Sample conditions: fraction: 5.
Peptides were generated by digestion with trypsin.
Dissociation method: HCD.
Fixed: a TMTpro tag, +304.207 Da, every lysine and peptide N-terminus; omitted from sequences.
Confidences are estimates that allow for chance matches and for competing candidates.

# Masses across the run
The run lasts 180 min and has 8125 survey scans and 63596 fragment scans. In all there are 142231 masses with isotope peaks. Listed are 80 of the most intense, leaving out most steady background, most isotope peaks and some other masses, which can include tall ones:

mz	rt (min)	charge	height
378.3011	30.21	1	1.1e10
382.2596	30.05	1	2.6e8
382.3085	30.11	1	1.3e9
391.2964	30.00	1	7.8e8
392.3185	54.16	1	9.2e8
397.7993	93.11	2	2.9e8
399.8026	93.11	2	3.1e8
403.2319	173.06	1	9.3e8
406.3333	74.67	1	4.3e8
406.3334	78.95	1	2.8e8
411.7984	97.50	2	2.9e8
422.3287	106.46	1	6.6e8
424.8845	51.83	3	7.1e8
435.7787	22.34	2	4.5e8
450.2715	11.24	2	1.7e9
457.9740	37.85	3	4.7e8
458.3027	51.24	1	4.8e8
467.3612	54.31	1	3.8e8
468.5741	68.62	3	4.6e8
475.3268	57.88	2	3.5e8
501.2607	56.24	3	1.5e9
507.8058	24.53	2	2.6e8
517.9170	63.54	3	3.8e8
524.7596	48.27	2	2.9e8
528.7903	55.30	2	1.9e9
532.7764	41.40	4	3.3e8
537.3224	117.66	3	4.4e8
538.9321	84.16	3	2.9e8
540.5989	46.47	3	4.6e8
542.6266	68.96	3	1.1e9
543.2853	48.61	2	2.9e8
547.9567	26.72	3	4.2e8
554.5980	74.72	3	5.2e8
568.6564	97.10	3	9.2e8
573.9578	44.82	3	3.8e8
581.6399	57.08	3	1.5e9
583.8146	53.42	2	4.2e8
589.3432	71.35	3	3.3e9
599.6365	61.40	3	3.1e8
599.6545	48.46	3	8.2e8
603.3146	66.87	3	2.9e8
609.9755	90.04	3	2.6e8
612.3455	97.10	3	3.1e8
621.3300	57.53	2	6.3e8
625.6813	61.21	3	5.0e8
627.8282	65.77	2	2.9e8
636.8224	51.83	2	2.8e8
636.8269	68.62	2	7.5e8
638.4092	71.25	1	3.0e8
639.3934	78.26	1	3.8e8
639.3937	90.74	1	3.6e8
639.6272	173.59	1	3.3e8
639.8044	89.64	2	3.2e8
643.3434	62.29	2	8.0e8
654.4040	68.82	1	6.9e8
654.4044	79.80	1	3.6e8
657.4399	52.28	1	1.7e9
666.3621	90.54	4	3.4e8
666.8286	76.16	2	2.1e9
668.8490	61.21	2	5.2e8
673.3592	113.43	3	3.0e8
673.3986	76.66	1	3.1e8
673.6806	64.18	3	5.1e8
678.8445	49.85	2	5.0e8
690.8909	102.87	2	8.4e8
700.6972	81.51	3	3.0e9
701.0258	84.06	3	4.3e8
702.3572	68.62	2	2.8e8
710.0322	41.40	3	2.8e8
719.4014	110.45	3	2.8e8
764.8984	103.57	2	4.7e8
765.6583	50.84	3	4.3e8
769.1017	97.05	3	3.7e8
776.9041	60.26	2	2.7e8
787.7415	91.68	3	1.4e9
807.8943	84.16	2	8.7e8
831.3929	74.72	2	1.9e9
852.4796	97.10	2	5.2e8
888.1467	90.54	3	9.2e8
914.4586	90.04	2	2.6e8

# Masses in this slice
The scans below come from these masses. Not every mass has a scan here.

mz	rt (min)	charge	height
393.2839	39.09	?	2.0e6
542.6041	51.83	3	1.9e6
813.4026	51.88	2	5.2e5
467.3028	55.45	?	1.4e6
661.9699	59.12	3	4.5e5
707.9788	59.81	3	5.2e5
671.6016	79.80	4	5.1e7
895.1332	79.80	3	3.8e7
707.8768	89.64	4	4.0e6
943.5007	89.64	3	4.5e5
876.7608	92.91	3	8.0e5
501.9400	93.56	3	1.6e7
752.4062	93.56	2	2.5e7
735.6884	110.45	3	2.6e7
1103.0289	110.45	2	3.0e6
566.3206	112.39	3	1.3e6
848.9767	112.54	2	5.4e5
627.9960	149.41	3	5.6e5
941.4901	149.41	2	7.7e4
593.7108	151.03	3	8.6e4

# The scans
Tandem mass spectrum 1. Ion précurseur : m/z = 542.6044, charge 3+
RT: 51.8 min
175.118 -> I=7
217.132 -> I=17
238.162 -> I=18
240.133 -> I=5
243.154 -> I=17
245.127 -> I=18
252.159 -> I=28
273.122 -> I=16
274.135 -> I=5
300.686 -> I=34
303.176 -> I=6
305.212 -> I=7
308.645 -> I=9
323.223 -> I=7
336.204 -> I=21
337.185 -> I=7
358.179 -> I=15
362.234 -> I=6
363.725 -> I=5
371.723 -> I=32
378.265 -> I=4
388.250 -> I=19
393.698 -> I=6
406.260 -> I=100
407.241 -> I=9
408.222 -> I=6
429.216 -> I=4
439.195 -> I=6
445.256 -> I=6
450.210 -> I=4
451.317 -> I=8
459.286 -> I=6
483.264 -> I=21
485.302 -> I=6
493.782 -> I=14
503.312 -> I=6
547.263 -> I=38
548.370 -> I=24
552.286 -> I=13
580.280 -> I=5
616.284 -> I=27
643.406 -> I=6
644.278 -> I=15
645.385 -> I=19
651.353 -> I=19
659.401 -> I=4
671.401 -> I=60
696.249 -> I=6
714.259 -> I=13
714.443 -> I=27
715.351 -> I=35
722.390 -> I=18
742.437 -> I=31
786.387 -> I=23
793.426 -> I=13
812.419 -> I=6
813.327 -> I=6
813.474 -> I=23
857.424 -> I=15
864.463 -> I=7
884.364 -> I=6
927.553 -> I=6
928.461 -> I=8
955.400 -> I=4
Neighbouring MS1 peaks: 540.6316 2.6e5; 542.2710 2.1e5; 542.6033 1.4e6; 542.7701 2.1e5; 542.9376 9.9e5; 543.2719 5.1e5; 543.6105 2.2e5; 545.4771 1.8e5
Candidates:
1) TPPAAAVS[+79.9663]PM[+15.9949]QR | high, 99%
Peak identities:
m/z 175.118: y1
m/z 240.133: PAA internal
m/z 274.135: y4^2
m/z 303.176: y2
m/z 305.212: tag ion
m/z 308.645: y5-H3PO4^2
m/z 337.185: PPAA internal
m/z 358.179: y6-H3PO4^2
m/z 378.265: a1
m/z 393.698: y7-H3PO4^2
m/z 406.260: b1
m/z 408.222: PPAAA internal
m/z 429.216: y8-H3PO4^2
m/z 450.210: y3
m/z 483.264: y4-CH4SO
m/z 485.302: b2-H2O
m/z 503.312: b2
m/z 547.263: y4
m/z 616.284: y5-H3PO4
m/z 643.406: a4
m/z 671.401: b4
m/z 696.249: y5-H2O
m/z 714.259: y5
m/z 714.443: a5
m/z 715.351: y6-H3PO4
m/z 742.437: b5
m/z 786.387: y7-H3PO4
m/z 813.327: y6
m/z 813.474: b6
m/z 857.424: y8-H3PO4
m/z 884.364: y7
m/z 928.461: y9-H3PO4
m/z 955.400: y8

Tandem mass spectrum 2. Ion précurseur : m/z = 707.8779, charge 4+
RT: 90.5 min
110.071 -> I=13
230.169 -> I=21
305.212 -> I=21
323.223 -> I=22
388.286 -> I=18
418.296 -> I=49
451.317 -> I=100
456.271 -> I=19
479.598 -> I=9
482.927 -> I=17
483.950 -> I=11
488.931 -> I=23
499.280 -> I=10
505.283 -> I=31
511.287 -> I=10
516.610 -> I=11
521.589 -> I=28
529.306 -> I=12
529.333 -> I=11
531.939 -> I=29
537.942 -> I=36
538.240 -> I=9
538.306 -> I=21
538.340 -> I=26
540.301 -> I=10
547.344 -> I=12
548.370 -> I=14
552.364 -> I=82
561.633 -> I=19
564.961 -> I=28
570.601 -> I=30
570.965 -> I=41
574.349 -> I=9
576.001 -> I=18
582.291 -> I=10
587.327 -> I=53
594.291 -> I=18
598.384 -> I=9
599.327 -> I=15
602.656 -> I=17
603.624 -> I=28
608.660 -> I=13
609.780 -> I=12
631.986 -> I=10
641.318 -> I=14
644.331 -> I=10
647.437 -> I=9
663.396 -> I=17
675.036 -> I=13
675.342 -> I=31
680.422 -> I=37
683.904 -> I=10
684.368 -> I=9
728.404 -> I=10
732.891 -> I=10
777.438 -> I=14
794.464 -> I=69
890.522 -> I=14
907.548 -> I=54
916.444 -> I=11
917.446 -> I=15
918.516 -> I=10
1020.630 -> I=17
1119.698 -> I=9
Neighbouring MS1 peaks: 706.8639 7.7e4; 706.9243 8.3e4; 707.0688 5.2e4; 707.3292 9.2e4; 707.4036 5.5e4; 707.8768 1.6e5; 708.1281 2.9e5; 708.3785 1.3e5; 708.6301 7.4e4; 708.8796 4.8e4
Candidates:
1) ISS[+79.9663]KS[+79.9663]PGHM[+15.9949]VILNQTK | medium, 65%
2) IS[+79.9663]SKS[+79.9663]PGHM[+15.9949]VILNQTK | very low, 35%
Peak identities (top candidate):
m/z 110.071: immonium H
m/z 305.212: tag ion
m/z 418.296: b1
m/z 451.317: y1
m/z 521.589: b8^3
m/z 538.240: PGHM[+15.9949]V internal
m/z 552.364: y2
m/z 570.601: b9^3
m/z 574.349: b3-H3PO4
m/z 587.327: b5-H3PO4^2
m/z 603.624: b10^3
m/z 641.318: b11^3
m/z 644.331: a3
m/z 663.396: y3-NH3
m/z 680.422: y3
m/z 732.891: b8-H3PO4^2
m/z 777.438: y4-NH3
m/z 794.464: y4
m/z 890.522: y5-NH3
m/z 907.548: y5
m/z 1020.630: y6
m/z 1119.698: y7

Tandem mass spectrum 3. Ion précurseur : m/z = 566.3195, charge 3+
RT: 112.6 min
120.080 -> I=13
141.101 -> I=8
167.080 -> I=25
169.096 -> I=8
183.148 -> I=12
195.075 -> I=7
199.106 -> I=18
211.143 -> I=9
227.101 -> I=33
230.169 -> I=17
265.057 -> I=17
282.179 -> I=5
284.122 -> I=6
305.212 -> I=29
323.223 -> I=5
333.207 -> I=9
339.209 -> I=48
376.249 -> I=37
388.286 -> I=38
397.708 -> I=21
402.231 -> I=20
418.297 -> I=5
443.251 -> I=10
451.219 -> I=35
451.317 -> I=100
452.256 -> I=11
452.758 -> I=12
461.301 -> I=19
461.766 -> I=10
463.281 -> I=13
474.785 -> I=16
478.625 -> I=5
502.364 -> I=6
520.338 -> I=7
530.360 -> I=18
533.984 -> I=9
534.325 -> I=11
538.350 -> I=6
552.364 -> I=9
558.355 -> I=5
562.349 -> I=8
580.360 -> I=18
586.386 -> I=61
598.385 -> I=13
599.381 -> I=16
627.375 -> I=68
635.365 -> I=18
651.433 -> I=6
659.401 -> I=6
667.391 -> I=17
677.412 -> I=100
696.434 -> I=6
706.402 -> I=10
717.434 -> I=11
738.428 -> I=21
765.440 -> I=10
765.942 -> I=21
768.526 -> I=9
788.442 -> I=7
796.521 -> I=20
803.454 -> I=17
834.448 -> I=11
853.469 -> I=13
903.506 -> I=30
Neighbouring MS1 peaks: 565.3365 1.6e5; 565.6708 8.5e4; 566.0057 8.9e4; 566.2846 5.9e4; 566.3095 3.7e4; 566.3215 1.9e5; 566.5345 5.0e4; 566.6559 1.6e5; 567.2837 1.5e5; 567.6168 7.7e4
Candidates:
1) APLPLPADS[+79.9663]K | medium, 70%
2) another sequence or form | very low, 30%
Peak identities:
m/z 282.179: LPA internal
m/z 284.122: PAD internal
m/z 305.212: tag ion
m/z 376.249: b1
m/z 402.231: y5-H3PO4^2
m/z 451.219: y5^2
m/z 451.317: y1
m/z 520.338: y2-H3PO4
m/z 586.386: b3
m/z 635.365: y3-H3PO4
m/z 706.402: y4-H3PO4
m/z 768.526: a5
m/z 796.521: b5
m/z 803.454: y5-H3PO4

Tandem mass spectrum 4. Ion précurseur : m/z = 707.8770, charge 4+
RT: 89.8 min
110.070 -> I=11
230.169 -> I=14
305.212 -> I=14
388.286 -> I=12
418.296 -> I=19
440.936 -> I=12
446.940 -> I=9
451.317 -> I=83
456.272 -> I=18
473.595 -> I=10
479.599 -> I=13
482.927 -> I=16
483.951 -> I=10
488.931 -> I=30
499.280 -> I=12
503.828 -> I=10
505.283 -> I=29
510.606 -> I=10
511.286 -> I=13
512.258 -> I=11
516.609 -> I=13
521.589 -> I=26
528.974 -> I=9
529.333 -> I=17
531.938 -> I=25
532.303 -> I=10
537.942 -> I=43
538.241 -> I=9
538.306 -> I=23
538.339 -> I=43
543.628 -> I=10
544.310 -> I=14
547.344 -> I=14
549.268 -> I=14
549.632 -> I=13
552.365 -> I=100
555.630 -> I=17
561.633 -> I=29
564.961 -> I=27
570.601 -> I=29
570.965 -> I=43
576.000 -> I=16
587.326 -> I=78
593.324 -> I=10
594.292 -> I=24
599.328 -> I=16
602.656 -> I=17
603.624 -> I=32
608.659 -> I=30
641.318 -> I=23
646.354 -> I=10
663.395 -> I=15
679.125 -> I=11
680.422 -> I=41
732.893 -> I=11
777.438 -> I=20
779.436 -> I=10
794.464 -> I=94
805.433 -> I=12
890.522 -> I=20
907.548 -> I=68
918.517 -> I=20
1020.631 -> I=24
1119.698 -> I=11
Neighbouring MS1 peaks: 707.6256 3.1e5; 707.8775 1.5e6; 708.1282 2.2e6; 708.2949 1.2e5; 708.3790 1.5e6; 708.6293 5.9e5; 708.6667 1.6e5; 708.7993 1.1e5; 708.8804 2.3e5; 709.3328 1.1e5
Candidates:
1) IS[+79.9663]SKS[+79.9663]PGHM[+15.9949]VILNQTK | low, 60%
2) ISS[+79.9663]KS[+79.9663]PGHM[+15.9949]VILNQTK | low, 40%
Peak identities (top candidate):
m/z 110.070: immonium H
m/z 305.212: tag ion
m/z 418.296: b1
m/z 451.317: y1
m/z 503.828: b4-H3PO4^2
m/z 521.589: b8^3
m/z 538.241: PGHM[+15.9949]V internal
m/z 552.365: y2
m/z 570.601: b9^3
m/z 587.326: b5-H3PO4^2
m/z 603.624: b10^3
m/z 641.318: b11^3
m/z 663.395: y3-NH3
m/z 680.422: y3
m/z 732.893: b8-H3PO4^2
m/z 777.438: y4-NH3
m/z 779.436: y11^2
m/z 794.464: y4
m/z 890.522: y5-NH3
m/z 907.548: y5
m/z 1020.631: y6
m/z 1119.698: y7

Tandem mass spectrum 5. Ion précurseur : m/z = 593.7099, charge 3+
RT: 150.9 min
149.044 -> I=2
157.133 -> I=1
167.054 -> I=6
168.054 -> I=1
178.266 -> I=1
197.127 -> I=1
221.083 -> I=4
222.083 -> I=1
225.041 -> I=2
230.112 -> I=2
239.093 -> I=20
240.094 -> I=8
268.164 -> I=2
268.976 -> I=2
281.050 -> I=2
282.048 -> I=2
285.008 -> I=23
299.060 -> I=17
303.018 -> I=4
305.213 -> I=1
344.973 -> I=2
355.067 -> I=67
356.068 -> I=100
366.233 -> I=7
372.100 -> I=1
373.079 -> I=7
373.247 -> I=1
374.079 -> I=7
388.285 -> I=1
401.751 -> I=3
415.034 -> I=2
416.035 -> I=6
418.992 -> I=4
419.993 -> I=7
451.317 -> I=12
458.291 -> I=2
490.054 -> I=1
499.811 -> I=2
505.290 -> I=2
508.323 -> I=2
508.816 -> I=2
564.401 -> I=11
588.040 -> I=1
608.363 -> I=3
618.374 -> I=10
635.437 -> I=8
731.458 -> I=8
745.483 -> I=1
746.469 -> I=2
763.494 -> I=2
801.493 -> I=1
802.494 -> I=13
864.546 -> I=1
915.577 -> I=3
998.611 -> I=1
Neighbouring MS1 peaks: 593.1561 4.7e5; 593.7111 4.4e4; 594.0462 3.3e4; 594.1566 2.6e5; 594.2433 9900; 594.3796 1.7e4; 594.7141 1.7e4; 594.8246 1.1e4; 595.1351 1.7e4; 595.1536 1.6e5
Candidates:
1) AELIALTQALK | high, 99%
Peak identities:
m/z 305.213: tag ion
m/z 451.317: y1
m/z 505.290: b2
m/z 564.401: y2
m/z 588.040: parent-NH3^3
m/z 618.374: b3
m/z 635.437: y3
m/z 731.458: b4
m/z 745.483: y4-H2O
m/z 746.469: y4-NH3
m/z 763.494: y4
m/z 802.494: b5
m/z 864.546: y5
m/z 915.577: b6
m/z 998.611: b7-H2O

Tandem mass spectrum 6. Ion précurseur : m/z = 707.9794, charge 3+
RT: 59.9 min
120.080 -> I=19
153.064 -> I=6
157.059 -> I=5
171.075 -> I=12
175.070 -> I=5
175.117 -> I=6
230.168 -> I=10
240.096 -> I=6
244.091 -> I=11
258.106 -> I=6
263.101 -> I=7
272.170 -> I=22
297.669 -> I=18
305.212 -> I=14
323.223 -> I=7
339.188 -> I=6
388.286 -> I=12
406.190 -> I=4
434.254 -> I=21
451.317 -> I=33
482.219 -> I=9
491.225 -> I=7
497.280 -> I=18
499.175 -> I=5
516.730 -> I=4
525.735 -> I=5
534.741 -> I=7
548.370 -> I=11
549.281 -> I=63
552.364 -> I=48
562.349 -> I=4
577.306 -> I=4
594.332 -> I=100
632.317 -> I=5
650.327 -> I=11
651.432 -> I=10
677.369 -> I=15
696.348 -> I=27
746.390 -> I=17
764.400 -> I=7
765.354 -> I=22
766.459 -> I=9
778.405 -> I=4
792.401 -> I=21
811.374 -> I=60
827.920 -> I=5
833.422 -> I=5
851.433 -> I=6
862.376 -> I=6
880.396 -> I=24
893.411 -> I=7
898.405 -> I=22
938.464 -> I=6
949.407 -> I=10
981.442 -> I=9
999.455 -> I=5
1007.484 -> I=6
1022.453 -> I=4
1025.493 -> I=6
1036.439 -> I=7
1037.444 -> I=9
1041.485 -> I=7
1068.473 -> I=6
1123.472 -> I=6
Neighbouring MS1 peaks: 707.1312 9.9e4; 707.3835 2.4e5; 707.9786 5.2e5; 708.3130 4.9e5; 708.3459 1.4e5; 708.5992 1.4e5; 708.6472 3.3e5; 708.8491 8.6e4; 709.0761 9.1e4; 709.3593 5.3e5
Candidates:
1) EDFDSTSSSST[+79.9663]PPQPR | fairly high, 95%
Peak identities:
m/z 120.080: immonium F
m/z 157.059: SS-H2O internal
m/z 175.070: SS internal
m/z 175.117: y1
m/z 263.101: DF internal
m/z 272.170: y2
m/z 297.669: y5^2
m/z 305.212: tag ion
m/z 339.188: y6-H3PO4^2
m/z 434.254: b1
m/z 497.280: y4
m/z 549.281: b2
m/z 577.306: y5-NH3
m/z 594.332: y5
m/z 677.369: y6-H3PO4
m/z 696.348: b3
m/z 764.400: y7-H3PO4
m/z 811.374: b4
m/z 851.433: y8-H3PO4
m/z 862.376: y7
m/z 880.396: b5-H2O
m/z 898.405: b5
m/z 938.464: y9-H3PO4
m/z 949.407: y8
m/z 981.442: b6-H2O
m/z 999.455: b6
m/z 1025.493: y10-H3PO4
m/z 1036.439: y9
m/z 1037.444: y9 iso1
m/z 1068.473: b7-H2O
m/z 1123.472: y10

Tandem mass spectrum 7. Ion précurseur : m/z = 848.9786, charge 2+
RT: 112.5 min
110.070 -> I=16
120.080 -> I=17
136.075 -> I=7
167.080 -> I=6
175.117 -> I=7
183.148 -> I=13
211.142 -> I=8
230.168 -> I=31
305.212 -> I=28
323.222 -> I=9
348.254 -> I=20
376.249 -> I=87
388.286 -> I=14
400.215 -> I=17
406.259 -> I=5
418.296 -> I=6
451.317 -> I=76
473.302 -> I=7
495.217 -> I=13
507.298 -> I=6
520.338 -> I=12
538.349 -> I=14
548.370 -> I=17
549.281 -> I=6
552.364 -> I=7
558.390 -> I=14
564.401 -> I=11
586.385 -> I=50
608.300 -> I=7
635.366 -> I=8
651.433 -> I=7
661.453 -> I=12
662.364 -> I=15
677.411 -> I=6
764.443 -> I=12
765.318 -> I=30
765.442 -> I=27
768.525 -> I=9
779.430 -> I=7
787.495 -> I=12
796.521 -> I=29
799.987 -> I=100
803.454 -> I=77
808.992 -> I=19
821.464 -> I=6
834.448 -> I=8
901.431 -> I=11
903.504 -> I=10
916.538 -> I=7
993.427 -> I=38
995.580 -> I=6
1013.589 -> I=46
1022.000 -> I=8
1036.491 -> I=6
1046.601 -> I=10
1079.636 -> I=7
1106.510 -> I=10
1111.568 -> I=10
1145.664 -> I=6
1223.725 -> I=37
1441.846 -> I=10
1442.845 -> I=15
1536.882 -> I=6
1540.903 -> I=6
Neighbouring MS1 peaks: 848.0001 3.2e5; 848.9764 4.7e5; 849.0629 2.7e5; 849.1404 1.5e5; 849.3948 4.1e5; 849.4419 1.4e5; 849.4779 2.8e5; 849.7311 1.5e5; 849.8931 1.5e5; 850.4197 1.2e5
Candidates:
1) APLPLPADS[+79.9663]K | fairly high, 95%
Peak identities:
m/z 183.148: PL-CO internal
m/z 211.142: PL internal
m/z 305.212: tag ion
m/z 348.254: a1
m/z 376.249: b1
m/z 451.317: y1
m/z 473.302: b2
m/z 507.298: y7-H3PO4^2
m/z 520.338: y2-H3PO4
m/z 558.390: a3
m/z 586.385: b3
m/z 635.366: y3-H3PO4
m/z 768.525: a5
m/z 796.521: b5
m/z 799.987: parent-H3PO4^2
m/z 803.454: y5-H3PO4
m/z 901.431: y5
m/z 916.538: y6-H3PO4
m/z 1013.589: y7-H3PO4
m/z 1079.636: b8
m/z 1111.568: y7
m/z 1223.725: y9-H3PO4

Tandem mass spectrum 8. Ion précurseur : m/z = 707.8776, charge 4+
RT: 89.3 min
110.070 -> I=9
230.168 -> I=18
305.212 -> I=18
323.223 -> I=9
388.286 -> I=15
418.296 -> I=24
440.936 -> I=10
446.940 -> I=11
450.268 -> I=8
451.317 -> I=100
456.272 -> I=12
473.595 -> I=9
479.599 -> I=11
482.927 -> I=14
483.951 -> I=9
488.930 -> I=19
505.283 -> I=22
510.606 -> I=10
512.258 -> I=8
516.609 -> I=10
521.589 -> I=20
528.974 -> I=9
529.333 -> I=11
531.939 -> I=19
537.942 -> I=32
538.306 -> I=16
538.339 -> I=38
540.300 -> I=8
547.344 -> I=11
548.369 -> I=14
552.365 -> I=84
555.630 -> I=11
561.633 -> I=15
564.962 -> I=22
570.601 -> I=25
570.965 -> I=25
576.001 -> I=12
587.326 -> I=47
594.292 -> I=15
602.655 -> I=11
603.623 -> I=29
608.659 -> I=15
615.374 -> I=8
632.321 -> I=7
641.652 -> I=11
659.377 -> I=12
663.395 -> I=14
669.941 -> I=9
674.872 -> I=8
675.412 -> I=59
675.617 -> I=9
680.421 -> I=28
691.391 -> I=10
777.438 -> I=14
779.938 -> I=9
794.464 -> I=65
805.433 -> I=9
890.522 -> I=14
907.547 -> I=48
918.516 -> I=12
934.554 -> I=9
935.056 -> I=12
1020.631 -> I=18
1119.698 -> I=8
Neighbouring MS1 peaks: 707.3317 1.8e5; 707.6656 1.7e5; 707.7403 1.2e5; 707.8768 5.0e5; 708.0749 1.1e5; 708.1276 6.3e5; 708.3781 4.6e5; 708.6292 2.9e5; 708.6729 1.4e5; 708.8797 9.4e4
Candidates:
1) IS[+79.9663]SKS[+79.9663]PGHM[+15.9949]VILNQTK | low, 45%
2) ISS[+79.9663]KS[+79.9663]PGHM[+15.9949]VILNQTK | low, 40%
3) IS[+79.9663]S[+79.9663]KSPGHM[+15.9949]VILNQTK | very low, 5%
Peak identities (top candidate):
m/z 110.070: immonium H
m/z 305.212: tag ion
m/z 418.296: b1
m/z 451.317: y1
m/z 521.589: b8^3
m/z 552.365: y2
m/z 570.601: b9^3
m/z 587.326: b5-H3PO4^2
m/z 603.623: b10^3
m/z 663.395: y3-NH3
m/z 680.421: y3
m/z 777.438: y4-NH3
m/z 794.464: y4
m/z 890.522: y5-NH3
m/z 907.547: y5
m/z 1020.631: y6
m/z 1119.698: y7

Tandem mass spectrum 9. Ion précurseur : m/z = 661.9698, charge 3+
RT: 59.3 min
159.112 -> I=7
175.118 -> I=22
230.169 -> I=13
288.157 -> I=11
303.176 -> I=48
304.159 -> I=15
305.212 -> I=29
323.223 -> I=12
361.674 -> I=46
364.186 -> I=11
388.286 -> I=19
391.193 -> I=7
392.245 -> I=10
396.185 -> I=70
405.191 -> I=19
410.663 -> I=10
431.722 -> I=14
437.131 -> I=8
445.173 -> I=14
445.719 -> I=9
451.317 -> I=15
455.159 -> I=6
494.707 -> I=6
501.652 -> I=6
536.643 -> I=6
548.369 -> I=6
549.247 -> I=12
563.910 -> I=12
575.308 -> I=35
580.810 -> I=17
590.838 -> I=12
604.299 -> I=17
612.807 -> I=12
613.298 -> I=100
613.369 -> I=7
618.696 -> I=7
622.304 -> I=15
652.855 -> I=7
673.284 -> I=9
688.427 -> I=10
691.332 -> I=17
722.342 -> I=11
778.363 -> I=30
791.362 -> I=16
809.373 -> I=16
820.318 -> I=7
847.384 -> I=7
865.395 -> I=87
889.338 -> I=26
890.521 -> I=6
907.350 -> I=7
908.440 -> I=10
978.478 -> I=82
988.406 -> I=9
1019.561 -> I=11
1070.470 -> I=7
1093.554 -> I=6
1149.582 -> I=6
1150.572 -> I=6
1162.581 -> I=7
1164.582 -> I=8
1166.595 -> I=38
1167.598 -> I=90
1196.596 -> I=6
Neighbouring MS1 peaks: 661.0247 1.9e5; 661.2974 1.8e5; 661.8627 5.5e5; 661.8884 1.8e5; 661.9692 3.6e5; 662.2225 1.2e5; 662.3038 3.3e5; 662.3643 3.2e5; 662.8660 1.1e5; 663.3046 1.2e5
Candidates:
1) SGS[+79.9663]GM[+15.9949]SVISSSSVDQR | fairly high, 90%
Peak identities:
m/z 175.118: y1
m/z 303.176: y2
m/z 305.212: tag ion
m/z 392.245: b1
m/z 575.308: b4-H3PO4
m/z 604.299: y5
m/z 673.284: b4
m/z 691.332: y6
m/z 722.342: b5-H3PO4
m/z 778.363: y7
m/z 809.373: b6-H3PO4
m/z 820.318: b5
m/z 847.384: y8-H2O
m/z 865.395: y8
m/z 889.338: b6-H2O
m/z 907.350: b6
m/z 908.440: b7-H3PO4
m/z 978.478: y9
m/z 988.406: b7-H2O
m/z 1164.582: y11

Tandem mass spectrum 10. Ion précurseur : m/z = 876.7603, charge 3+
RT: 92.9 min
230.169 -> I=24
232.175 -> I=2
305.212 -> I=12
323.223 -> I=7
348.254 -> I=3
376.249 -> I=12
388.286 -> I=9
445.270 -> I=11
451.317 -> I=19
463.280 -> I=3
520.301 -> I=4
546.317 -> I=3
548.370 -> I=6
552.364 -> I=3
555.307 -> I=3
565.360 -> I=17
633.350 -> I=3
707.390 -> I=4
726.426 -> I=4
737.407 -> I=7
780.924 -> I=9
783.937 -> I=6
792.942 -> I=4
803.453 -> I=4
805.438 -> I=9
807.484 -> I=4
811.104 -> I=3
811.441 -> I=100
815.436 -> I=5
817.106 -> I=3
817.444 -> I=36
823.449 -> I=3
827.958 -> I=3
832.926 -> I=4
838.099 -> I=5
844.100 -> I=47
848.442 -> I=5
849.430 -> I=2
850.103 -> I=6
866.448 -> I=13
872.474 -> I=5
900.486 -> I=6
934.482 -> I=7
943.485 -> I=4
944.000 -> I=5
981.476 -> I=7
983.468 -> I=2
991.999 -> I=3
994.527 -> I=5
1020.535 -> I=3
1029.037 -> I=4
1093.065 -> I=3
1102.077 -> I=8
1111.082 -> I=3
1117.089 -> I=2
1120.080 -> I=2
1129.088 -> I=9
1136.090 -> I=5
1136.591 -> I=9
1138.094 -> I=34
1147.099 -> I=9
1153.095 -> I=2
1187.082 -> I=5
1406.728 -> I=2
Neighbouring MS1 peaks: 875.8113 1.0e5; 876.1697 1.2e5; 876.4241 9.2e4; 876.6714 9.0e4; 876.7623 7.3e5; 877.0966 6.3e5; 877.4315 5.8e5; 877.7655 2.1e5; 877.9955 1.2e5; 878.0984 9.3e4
Candidates:
1) AS[+79.9663]TSGLS[+79.9663]FKDEGDNK | low, 40%
2) AST[+79.9663]SGLS[+79.9663]FKDEGDNK | very low, 35%
3) ASTS[+79.9663]GLS[+79.9663]FKDEGDNK | very low, 20%
Peak identities (top candidate):
m/z 305.212: tag ion
m/z 348.254: a1
m/z 376.249: b1
m/z 445.270: b2-H3PO4
m/z 451.317: y1
m/z 546.317: b3-H3PO4
m/z 565.360: y2
m/z 633.350: b4-H3PO4
m/z 707.390: y7^2
m/z 737.407: y4
m/z 780.924: y8^2
m/z 803.453: b6-H3PO4
m/z 815.436: y9-H3PO4^2
m/z 832.926: b10-H3PO4^2
m/z 844.100: parent-H3PO4^3
m/z 848.442: y5-H2O
m/z 849.430: y5-NH3
m/z 866.448: y5
m/z 900.486: y11-H3PO4^2
m/z 944.000: y12-H3PO4^2
m/z 981.476: y6
m/z 983.468: b13-H3PO4^2
m/z 994.527: y13-H3PO4^2

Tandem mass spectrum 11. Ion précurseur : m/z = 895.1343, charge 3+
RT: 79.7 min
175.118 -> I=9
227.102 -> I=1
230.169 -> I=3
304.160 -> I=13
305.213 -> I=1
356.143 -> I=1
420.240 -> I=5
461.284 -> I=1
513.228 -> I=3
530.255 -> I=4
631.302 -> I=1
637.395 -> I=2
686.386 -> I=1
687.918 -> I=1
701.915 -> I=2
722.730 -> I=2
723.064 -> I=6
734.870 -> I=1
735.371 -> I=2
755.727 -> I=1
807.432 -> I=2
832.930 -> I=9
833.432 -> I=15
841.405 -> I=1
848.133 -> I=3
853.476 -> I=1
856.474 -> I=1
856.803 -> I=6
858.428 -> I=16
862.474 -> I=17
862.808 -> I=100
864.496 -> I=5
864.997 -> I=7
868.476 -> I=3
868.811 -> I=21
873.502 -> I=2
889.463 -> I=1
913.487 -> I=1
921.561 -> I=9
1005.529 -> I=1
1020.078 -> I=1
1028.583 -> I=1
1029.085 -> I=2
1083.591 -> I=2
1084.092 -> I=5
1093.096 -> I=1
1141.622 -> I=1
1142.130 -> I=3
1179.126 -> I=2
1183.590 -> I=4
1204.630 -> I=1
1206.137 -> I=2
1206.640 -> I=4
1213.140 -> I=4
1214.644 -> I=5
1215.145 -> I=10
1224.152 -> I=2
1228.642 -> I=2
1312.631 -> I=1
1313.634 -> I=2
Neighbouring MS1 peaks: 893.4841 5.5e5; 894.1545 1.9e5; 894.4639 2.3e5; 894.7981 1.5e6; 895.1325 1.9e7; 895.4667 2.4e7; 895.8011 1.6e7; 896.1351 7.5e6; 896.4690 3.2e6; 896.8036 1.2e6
Candidates:
1) DKS[+79.9663]PVREPIDNLTPEER | high, 99%
Peak identities:
m/z 175.118: y1
m/z 304.160: y2
m/z 305.213: tag ion
m/z 356.143: PEE internal
m/z 420.240: b1
m/z 461.284: b3-H3PO4^2
m/z 513.228: y4-NH3
m/z 530.255: y4
m/z 631.302: y5
m/z 637.395: b6-H3PO4^2
m/z 686.386: b6^2
m/z 701.915: b7-H3PO4^2
m/z 734.870: y12^2
m/z 735.371: y12^2 iso1
m/z 832.930: y14^2
m/z 833.432: y14^2 iso1
m/z 841.405: y7-NH3
m/z 858.428: y7
m/z 862.474: parent-H3PO4^3
m/z 864.496: b10-H3PO4^2
m/z 864.997: b10-H3PO4^2 iso1
m/z 889.463: parent-NH3^3
m/z 913.487: b10^2
m/z 921.561: b3-H3PO4
m/z 1028.583: b13-H3PO4^2
m/z 1029.085: b13-H3PO4^2 iso1
m/z 1083.591: y16-H3PO4^2
m/z 1141.622: b15-H3PO4^2
m/z 1142.130: b15-H3PO4^2 iso1
m/z 1183.590: y10
m/z 1312.631: y11
m/z 1313.634: y11 iso1

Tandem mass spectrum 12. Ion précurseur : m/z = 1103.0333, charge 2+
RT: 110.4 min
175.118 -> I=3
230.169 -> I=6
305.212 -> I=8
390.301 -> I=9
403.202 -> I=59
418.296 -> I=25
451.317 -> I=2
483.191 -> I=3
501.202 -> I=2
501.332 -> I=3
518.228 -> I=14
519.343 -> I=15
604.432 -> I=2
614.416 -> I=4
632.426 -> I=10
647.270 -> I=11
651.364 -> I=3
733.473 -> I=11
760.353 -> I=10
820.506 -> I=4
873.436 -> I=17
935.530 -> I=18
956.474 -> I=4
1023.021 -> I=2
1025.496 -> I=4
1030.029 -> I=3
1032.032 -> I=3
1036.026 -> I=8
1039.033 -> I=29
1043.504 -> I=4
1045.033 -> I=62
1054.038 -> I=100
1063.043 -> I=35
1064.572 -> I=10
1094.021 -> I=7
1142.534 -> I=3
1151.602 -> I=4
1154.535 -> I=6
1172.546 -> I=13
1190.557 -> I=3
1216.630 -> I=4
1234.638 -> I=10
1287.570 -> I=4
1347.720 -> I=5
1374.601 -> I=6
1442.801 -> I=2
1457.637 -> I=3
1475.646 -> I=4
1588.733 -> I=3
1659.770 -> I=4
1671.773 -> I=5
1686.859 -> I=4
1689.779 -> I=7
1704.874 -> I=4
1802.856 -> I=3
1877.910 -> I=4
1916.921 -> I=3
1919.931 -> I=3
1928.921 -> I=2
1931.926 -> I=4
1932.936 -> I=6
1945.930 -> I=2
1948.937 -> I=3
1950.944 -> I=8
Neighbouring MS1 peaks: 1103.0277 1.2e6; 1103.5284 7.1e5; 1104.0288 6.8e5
Candidates:
1) LTLTSDEST[+79.9663]LIEDGNGR | high, 98%
Peak identities:
m/z 175.118: y1
m/z 305.212: tag ion
m/z 390.301: a1
m/z 403.202: y4
m/z 418.296: b1
m/z 501.202: y5-NH3
m/z 501.332: b2-H2O
m/z 518.228: y5
m/z 519.343: b2
m/z 604.432: a3
m/z 614.416: b3-H2O
m/z 632.426: b3
m/z 647.270: y6
m/z 733.473: b4
m/z 760.353: y7
m/z 820.506: b5
m/z 873.436: y8
m/z 935.530: b6
m/z 956.474: y9-H3PO4
m/z 1043.504: y10-H3PO4
m/z 1054.038: parent-H3PO4^2
m/z 1064.572: b7
m/z 1094.021: parent-H2O^2
m/z 1151.602: b8
m/z 1172.546: y11-H3PO4
m/z 1234.638: b9-H3PO4
m/z 1287.570: y12-H3PO4
m/z 1347.720: b10-H3PO4
m/z 1374.601: y13-H3PO4
m/z 1475.646: y14-H3PO4
m/z 1588.733: y15-H3PO4
m/z 1689.779: y16-H3PO4
m/z 1704.874: b13-H3PO4
m/z 1802.856: b13

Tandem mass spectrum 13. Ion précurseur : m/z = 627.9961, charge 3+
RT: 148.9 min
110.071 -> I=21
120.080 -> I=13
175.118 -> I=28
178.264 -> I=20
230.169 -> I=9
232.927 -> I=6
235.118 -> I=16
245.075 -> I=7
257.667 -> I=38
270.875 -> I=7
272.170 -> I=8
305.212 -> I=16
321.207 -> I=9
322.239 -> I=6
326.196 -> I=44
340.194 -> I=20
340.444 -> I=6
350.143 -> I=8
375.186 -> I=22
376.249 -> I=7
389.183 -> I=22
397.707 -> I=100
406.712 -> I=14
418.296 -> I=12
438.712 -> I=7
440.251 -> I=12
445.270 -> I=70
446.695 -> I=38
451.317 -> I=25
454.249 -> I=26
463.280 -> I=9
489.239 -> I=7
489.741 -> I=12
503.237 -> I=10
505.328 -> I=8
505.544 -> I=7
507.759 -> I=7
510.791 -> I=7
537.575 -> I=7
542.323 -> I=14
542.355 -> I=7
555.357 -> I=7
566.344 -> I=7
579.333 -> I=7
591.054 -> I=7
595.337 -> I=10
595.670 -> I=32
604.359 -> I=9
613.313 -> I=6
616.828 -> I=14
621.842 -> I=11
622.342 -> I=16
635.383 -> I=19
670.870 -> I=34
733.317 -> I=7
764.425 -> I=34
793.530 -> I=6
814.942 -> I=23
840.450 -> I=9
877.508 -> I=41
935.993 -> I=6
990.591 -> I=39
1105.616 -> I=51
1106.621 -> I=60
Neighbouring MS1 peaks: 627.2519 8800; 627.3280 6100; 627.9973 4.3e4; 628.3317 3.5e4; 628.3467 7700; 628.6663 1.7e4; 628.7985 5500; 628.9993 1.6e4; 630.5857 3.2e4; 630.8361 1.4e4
Candidates:
1) AS[+79.9663]PHDILETIFVR | fairly high, 95%
Peak identities:
m/z 110.071: immonium H
m/z 120.080: immonium F
m/z 175.118: y1
m/z 235.118: PH internal
m/z 305.212: tag ion
m/z 340.194: b4-H3PO4^2
m/z 350.143: PHD internal
m/z 376.249: b1
m/z 389.183: b4^2
m/z 397.707: b5-H3PO4^2
m/z 445.270: b2-H3PO4
m/z 446.695: b5^2
m/z 454.249: b6-H3PO4^2
m/z 503.237: b6^2
m/z 510.791: b7-H3PO4^2
m/z 542.323: b3-H3PO4
m/z 595.337: parent-H3PO4^3
m/z 621.842: y10^2
m/z 622.342: y10^2 iso1
m/z 635.383: y5
m/z 764.425: y6
m/z 877.508: y7
m/z 990.591: y8
m/z 1105.616: y9
m/z 1106.621: y9 iso1

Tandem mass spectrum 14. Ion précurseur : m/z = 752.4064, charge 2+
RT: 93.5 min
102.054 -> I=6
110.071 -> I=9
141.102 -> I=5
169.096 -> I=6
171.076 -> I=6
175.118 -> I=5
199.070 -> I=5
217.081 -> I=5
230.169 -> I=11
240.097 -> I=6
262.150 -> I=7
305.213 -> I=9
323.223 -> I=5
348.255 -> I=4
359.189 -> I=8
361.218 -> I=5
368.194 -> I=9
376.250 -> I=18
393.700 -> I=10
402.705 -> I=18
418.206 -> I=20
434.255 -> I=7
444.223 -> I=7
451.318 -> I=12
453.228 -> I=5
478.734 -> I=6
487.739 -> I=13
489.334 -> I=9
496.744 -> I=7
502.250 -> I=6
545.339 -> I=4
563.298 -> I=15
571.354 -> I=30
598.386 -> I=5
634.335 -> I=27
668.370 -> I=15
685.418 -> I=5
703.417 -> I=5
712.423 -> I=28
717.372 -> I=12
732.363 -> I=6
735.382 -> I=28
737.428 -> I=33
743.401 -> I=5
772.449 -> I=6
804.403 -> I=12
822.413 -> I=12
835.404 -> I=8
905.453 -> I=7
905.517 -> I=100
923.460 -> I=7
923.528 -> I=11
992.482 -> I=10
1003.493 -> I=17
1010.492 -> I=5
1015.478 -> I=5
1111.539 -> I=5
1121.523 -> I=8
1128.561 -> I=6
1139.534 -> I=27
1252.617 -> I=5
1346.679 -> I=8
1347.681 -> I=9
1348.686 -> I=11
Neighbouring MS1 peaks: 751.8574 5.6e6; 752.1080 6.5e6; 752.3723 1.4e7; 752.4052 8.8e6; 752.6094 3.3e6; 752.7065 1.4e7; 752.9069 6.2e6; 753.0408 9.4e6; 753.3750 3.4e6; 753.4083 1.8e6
Candidates:
1) AIY[+79.9663]SSFK | fairly high, 90%
Peak identities:
m/z 305.213: tag ion
m/z 348.255: a1
m/z 376.250: b1
m/z 451.318: y1
m/z 489.334: b2
m/z 598.386: y2
m/z 685.418: y3
m/z 703.417: parent-H3PO4^2
m/z 732.363: b3
m/z 743.401: parent-H2O^2
m/z 772.449: y4
m/z 1015.478: y5
m/z 1111.539: y6-NH3
m/z 1128.561: y6

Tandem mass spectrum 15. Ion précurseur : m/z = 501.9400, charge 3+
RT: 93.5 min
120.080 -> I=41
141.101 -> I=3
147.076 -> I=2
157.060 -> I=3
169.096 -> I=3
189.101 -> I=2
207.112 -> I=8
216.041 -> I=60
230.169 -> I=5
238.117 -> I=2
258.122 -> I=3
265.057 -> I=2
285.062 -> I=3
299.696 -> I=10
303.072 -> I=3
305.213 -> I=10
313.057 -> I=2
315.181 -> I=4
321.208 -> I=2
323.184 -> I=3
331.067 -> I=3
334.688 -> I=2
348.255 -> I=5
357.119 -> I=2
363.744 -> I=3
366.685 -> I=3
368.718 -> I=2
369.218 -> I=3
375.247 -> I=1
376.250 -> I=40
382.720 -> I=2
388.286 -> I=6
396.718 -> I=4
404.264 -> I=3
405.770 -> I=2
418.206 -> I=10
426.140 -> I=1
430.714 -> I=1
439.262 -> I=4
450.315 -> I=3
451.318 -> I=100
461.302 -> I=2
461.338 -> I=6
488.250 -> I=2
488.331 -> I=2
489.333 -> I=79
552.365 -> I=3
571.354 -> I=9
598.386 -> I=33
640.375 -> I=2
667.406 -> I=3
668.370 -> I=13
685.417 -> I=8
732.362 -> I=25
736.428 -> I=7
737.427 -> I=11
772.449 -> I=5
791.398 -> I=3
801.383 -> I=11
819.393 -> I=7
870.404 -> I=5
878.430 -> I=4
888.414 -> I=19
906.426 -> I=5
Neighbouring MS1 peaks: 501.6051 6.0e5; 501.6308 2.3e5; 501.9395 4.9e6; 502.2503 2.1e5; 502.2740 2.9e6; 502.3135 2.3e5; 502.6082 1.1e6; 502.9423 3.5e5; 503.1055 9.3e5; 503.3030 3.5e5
The same neutral mass as scan 14, in a different charge state and at about the same time. The peaks in common include that scan's b1, b2, b3, y1, y2, y3 and y4.
Candidates:
1) AIY[+79.9663]SSFK | high, 99%
Peak identities:
m/z 120.080: immonium F
m/z 216.041: immonium Y(ph)
m/z 299.696: y2^2
m/z 303.072: Y[+79.9663]S-CO internal
m/z 305.213: tag ion
m/z 313.057: Y[+79.9663]S-H2O internal
m/z 331.067: Y[+79.9663]S internal
m/z 348.255: a1
m/z 357.119: IY[+79.9663] internal
m/z 376.250: b1
m/z 451.318: y1
m/z 461.338: a2
m/z 489.333: b2
m/z 598.386: y2
m/z 667.406: y3-H2O
m/z 685.417: y3
m/z 732.362: b3
m/z 772.449: y4
m/z 791.398: a4
m/z 801.383: b4-H2O
m/z 819.393: b4
m/z 878.430: a5
m/z 888.414: b5-H2O
m/z 906.426: b5

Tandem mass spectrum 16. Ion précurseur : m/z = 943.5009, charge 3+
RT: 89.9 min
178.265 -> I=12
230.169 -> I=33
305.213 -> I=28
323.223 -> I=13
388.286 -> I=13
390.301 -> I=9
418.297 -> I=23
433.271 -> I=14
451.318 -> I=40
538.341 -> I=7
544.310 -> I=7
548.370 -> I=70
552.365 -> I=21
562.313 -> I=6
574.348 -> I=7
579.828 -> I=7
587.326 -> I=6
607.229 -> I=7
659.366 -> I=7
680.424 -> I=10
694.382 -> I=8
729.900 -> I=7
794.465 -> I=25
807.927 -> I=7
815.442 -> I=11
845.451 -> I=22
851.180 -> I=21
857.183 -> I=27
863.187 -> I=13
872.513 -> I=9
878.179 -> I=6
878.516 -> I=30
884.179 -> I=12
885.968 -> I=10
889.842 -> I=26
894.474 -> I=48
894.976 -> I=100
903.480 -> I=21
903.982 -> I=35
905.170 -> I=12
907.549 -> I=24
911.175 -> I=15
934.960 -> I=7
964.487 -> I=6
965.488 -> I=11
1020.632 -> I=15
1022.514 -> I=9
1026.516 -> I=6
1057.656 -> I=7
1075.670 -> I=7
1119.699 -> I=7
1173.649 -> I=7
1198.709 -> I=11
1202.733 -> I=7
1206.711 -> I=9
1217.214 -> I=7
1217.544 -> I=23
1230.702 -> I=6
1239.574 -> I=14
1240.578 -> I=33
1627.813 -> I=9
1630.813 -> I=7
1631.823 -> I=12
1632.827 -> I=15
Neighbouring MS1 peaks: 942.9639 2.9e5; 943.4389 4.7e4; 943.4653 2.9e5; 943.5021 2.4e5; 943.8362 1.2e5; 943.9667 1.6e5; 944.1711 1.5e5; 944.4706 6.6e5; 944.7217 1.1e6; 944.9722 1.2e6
Candidates:
1) ISS[+79.9663]KS[+79.9663]PGHM[+15.9949]VILNQTK | medium, 65%
2) IS[+79.9663]SKS[+79.9663]PGHM[+15.9949]VILNQTK | very low, 30%
Peak identities (top candidate):
m/z 305.213: tag ion
m/z 390.301: a1
m/z 418.297: b1
m/z 451.318: y1
m/z 552.365: y2
m/z 574.348: b3-H3PO4
m/z 587.326: b5-H3PO4^2
m/z 680.424: y3
m/z 794.465: y4
m/z 907.549: y5
m/z 1020.632: y6
m/z 1119.699: y7
m/z 1173.649: b5-H3PO4
m/z 1202.733: y8-CH4SO

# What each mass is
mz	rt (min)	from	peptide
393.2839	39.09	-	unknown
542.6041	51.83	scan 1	TPPAAAVS[+79.9663]PM[+15.9949]QR
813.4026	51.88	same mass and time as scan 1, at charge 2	TPPAAAVS[+79.9663]PM[+15.9949]QR
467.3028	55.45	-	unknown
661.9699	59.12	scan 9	SGS[+79.9663]GM[+15.9949]SVISSSSVDQR
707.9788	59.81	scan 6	EDFDSTSSSST[+79.9663]PPQPR
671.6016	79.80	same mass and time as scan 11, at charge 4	DKS[+79.9663]PVREPIDNLTPEER
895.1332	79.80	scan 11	DKS[+79.9663]PVREPIDNLTPEER
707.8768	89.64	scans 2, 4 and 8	ISS[+79.9663]KS[+79.9663]PGHM[+15.9949]VILNQTK (site uncertain)
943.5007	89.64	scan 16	ISS[+79.9663]KS[+79.9663]PGHM[+15.9949]VILNQTK (site uncertain)
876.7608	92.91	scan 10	AS[+79.9663]TSGLS[+79.9663]FKDEGDNK (site uncertain)
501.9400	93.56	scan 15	AIY[+79.9663]SSFK
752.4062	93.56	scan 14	AIY[+79.9663]SSFK
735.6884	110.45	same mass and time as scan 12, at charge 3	LTLTSDEST[+79.9663]LIEDGNGR
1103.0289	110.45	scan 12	LTLTSDEST[+79.9663]LIEDGNGR
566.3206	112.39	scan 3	APLPLPADS[+79.9663]K (uncertain)
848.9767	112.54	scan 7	APLPLPADS[+79.9663]K
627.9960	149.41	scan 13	AS[+79.9663]PHDILETIFVR
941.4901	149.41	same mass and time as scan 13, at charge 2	AS[+79.9663]PHDILETIFVR
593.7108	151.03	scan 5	AELIALTQALK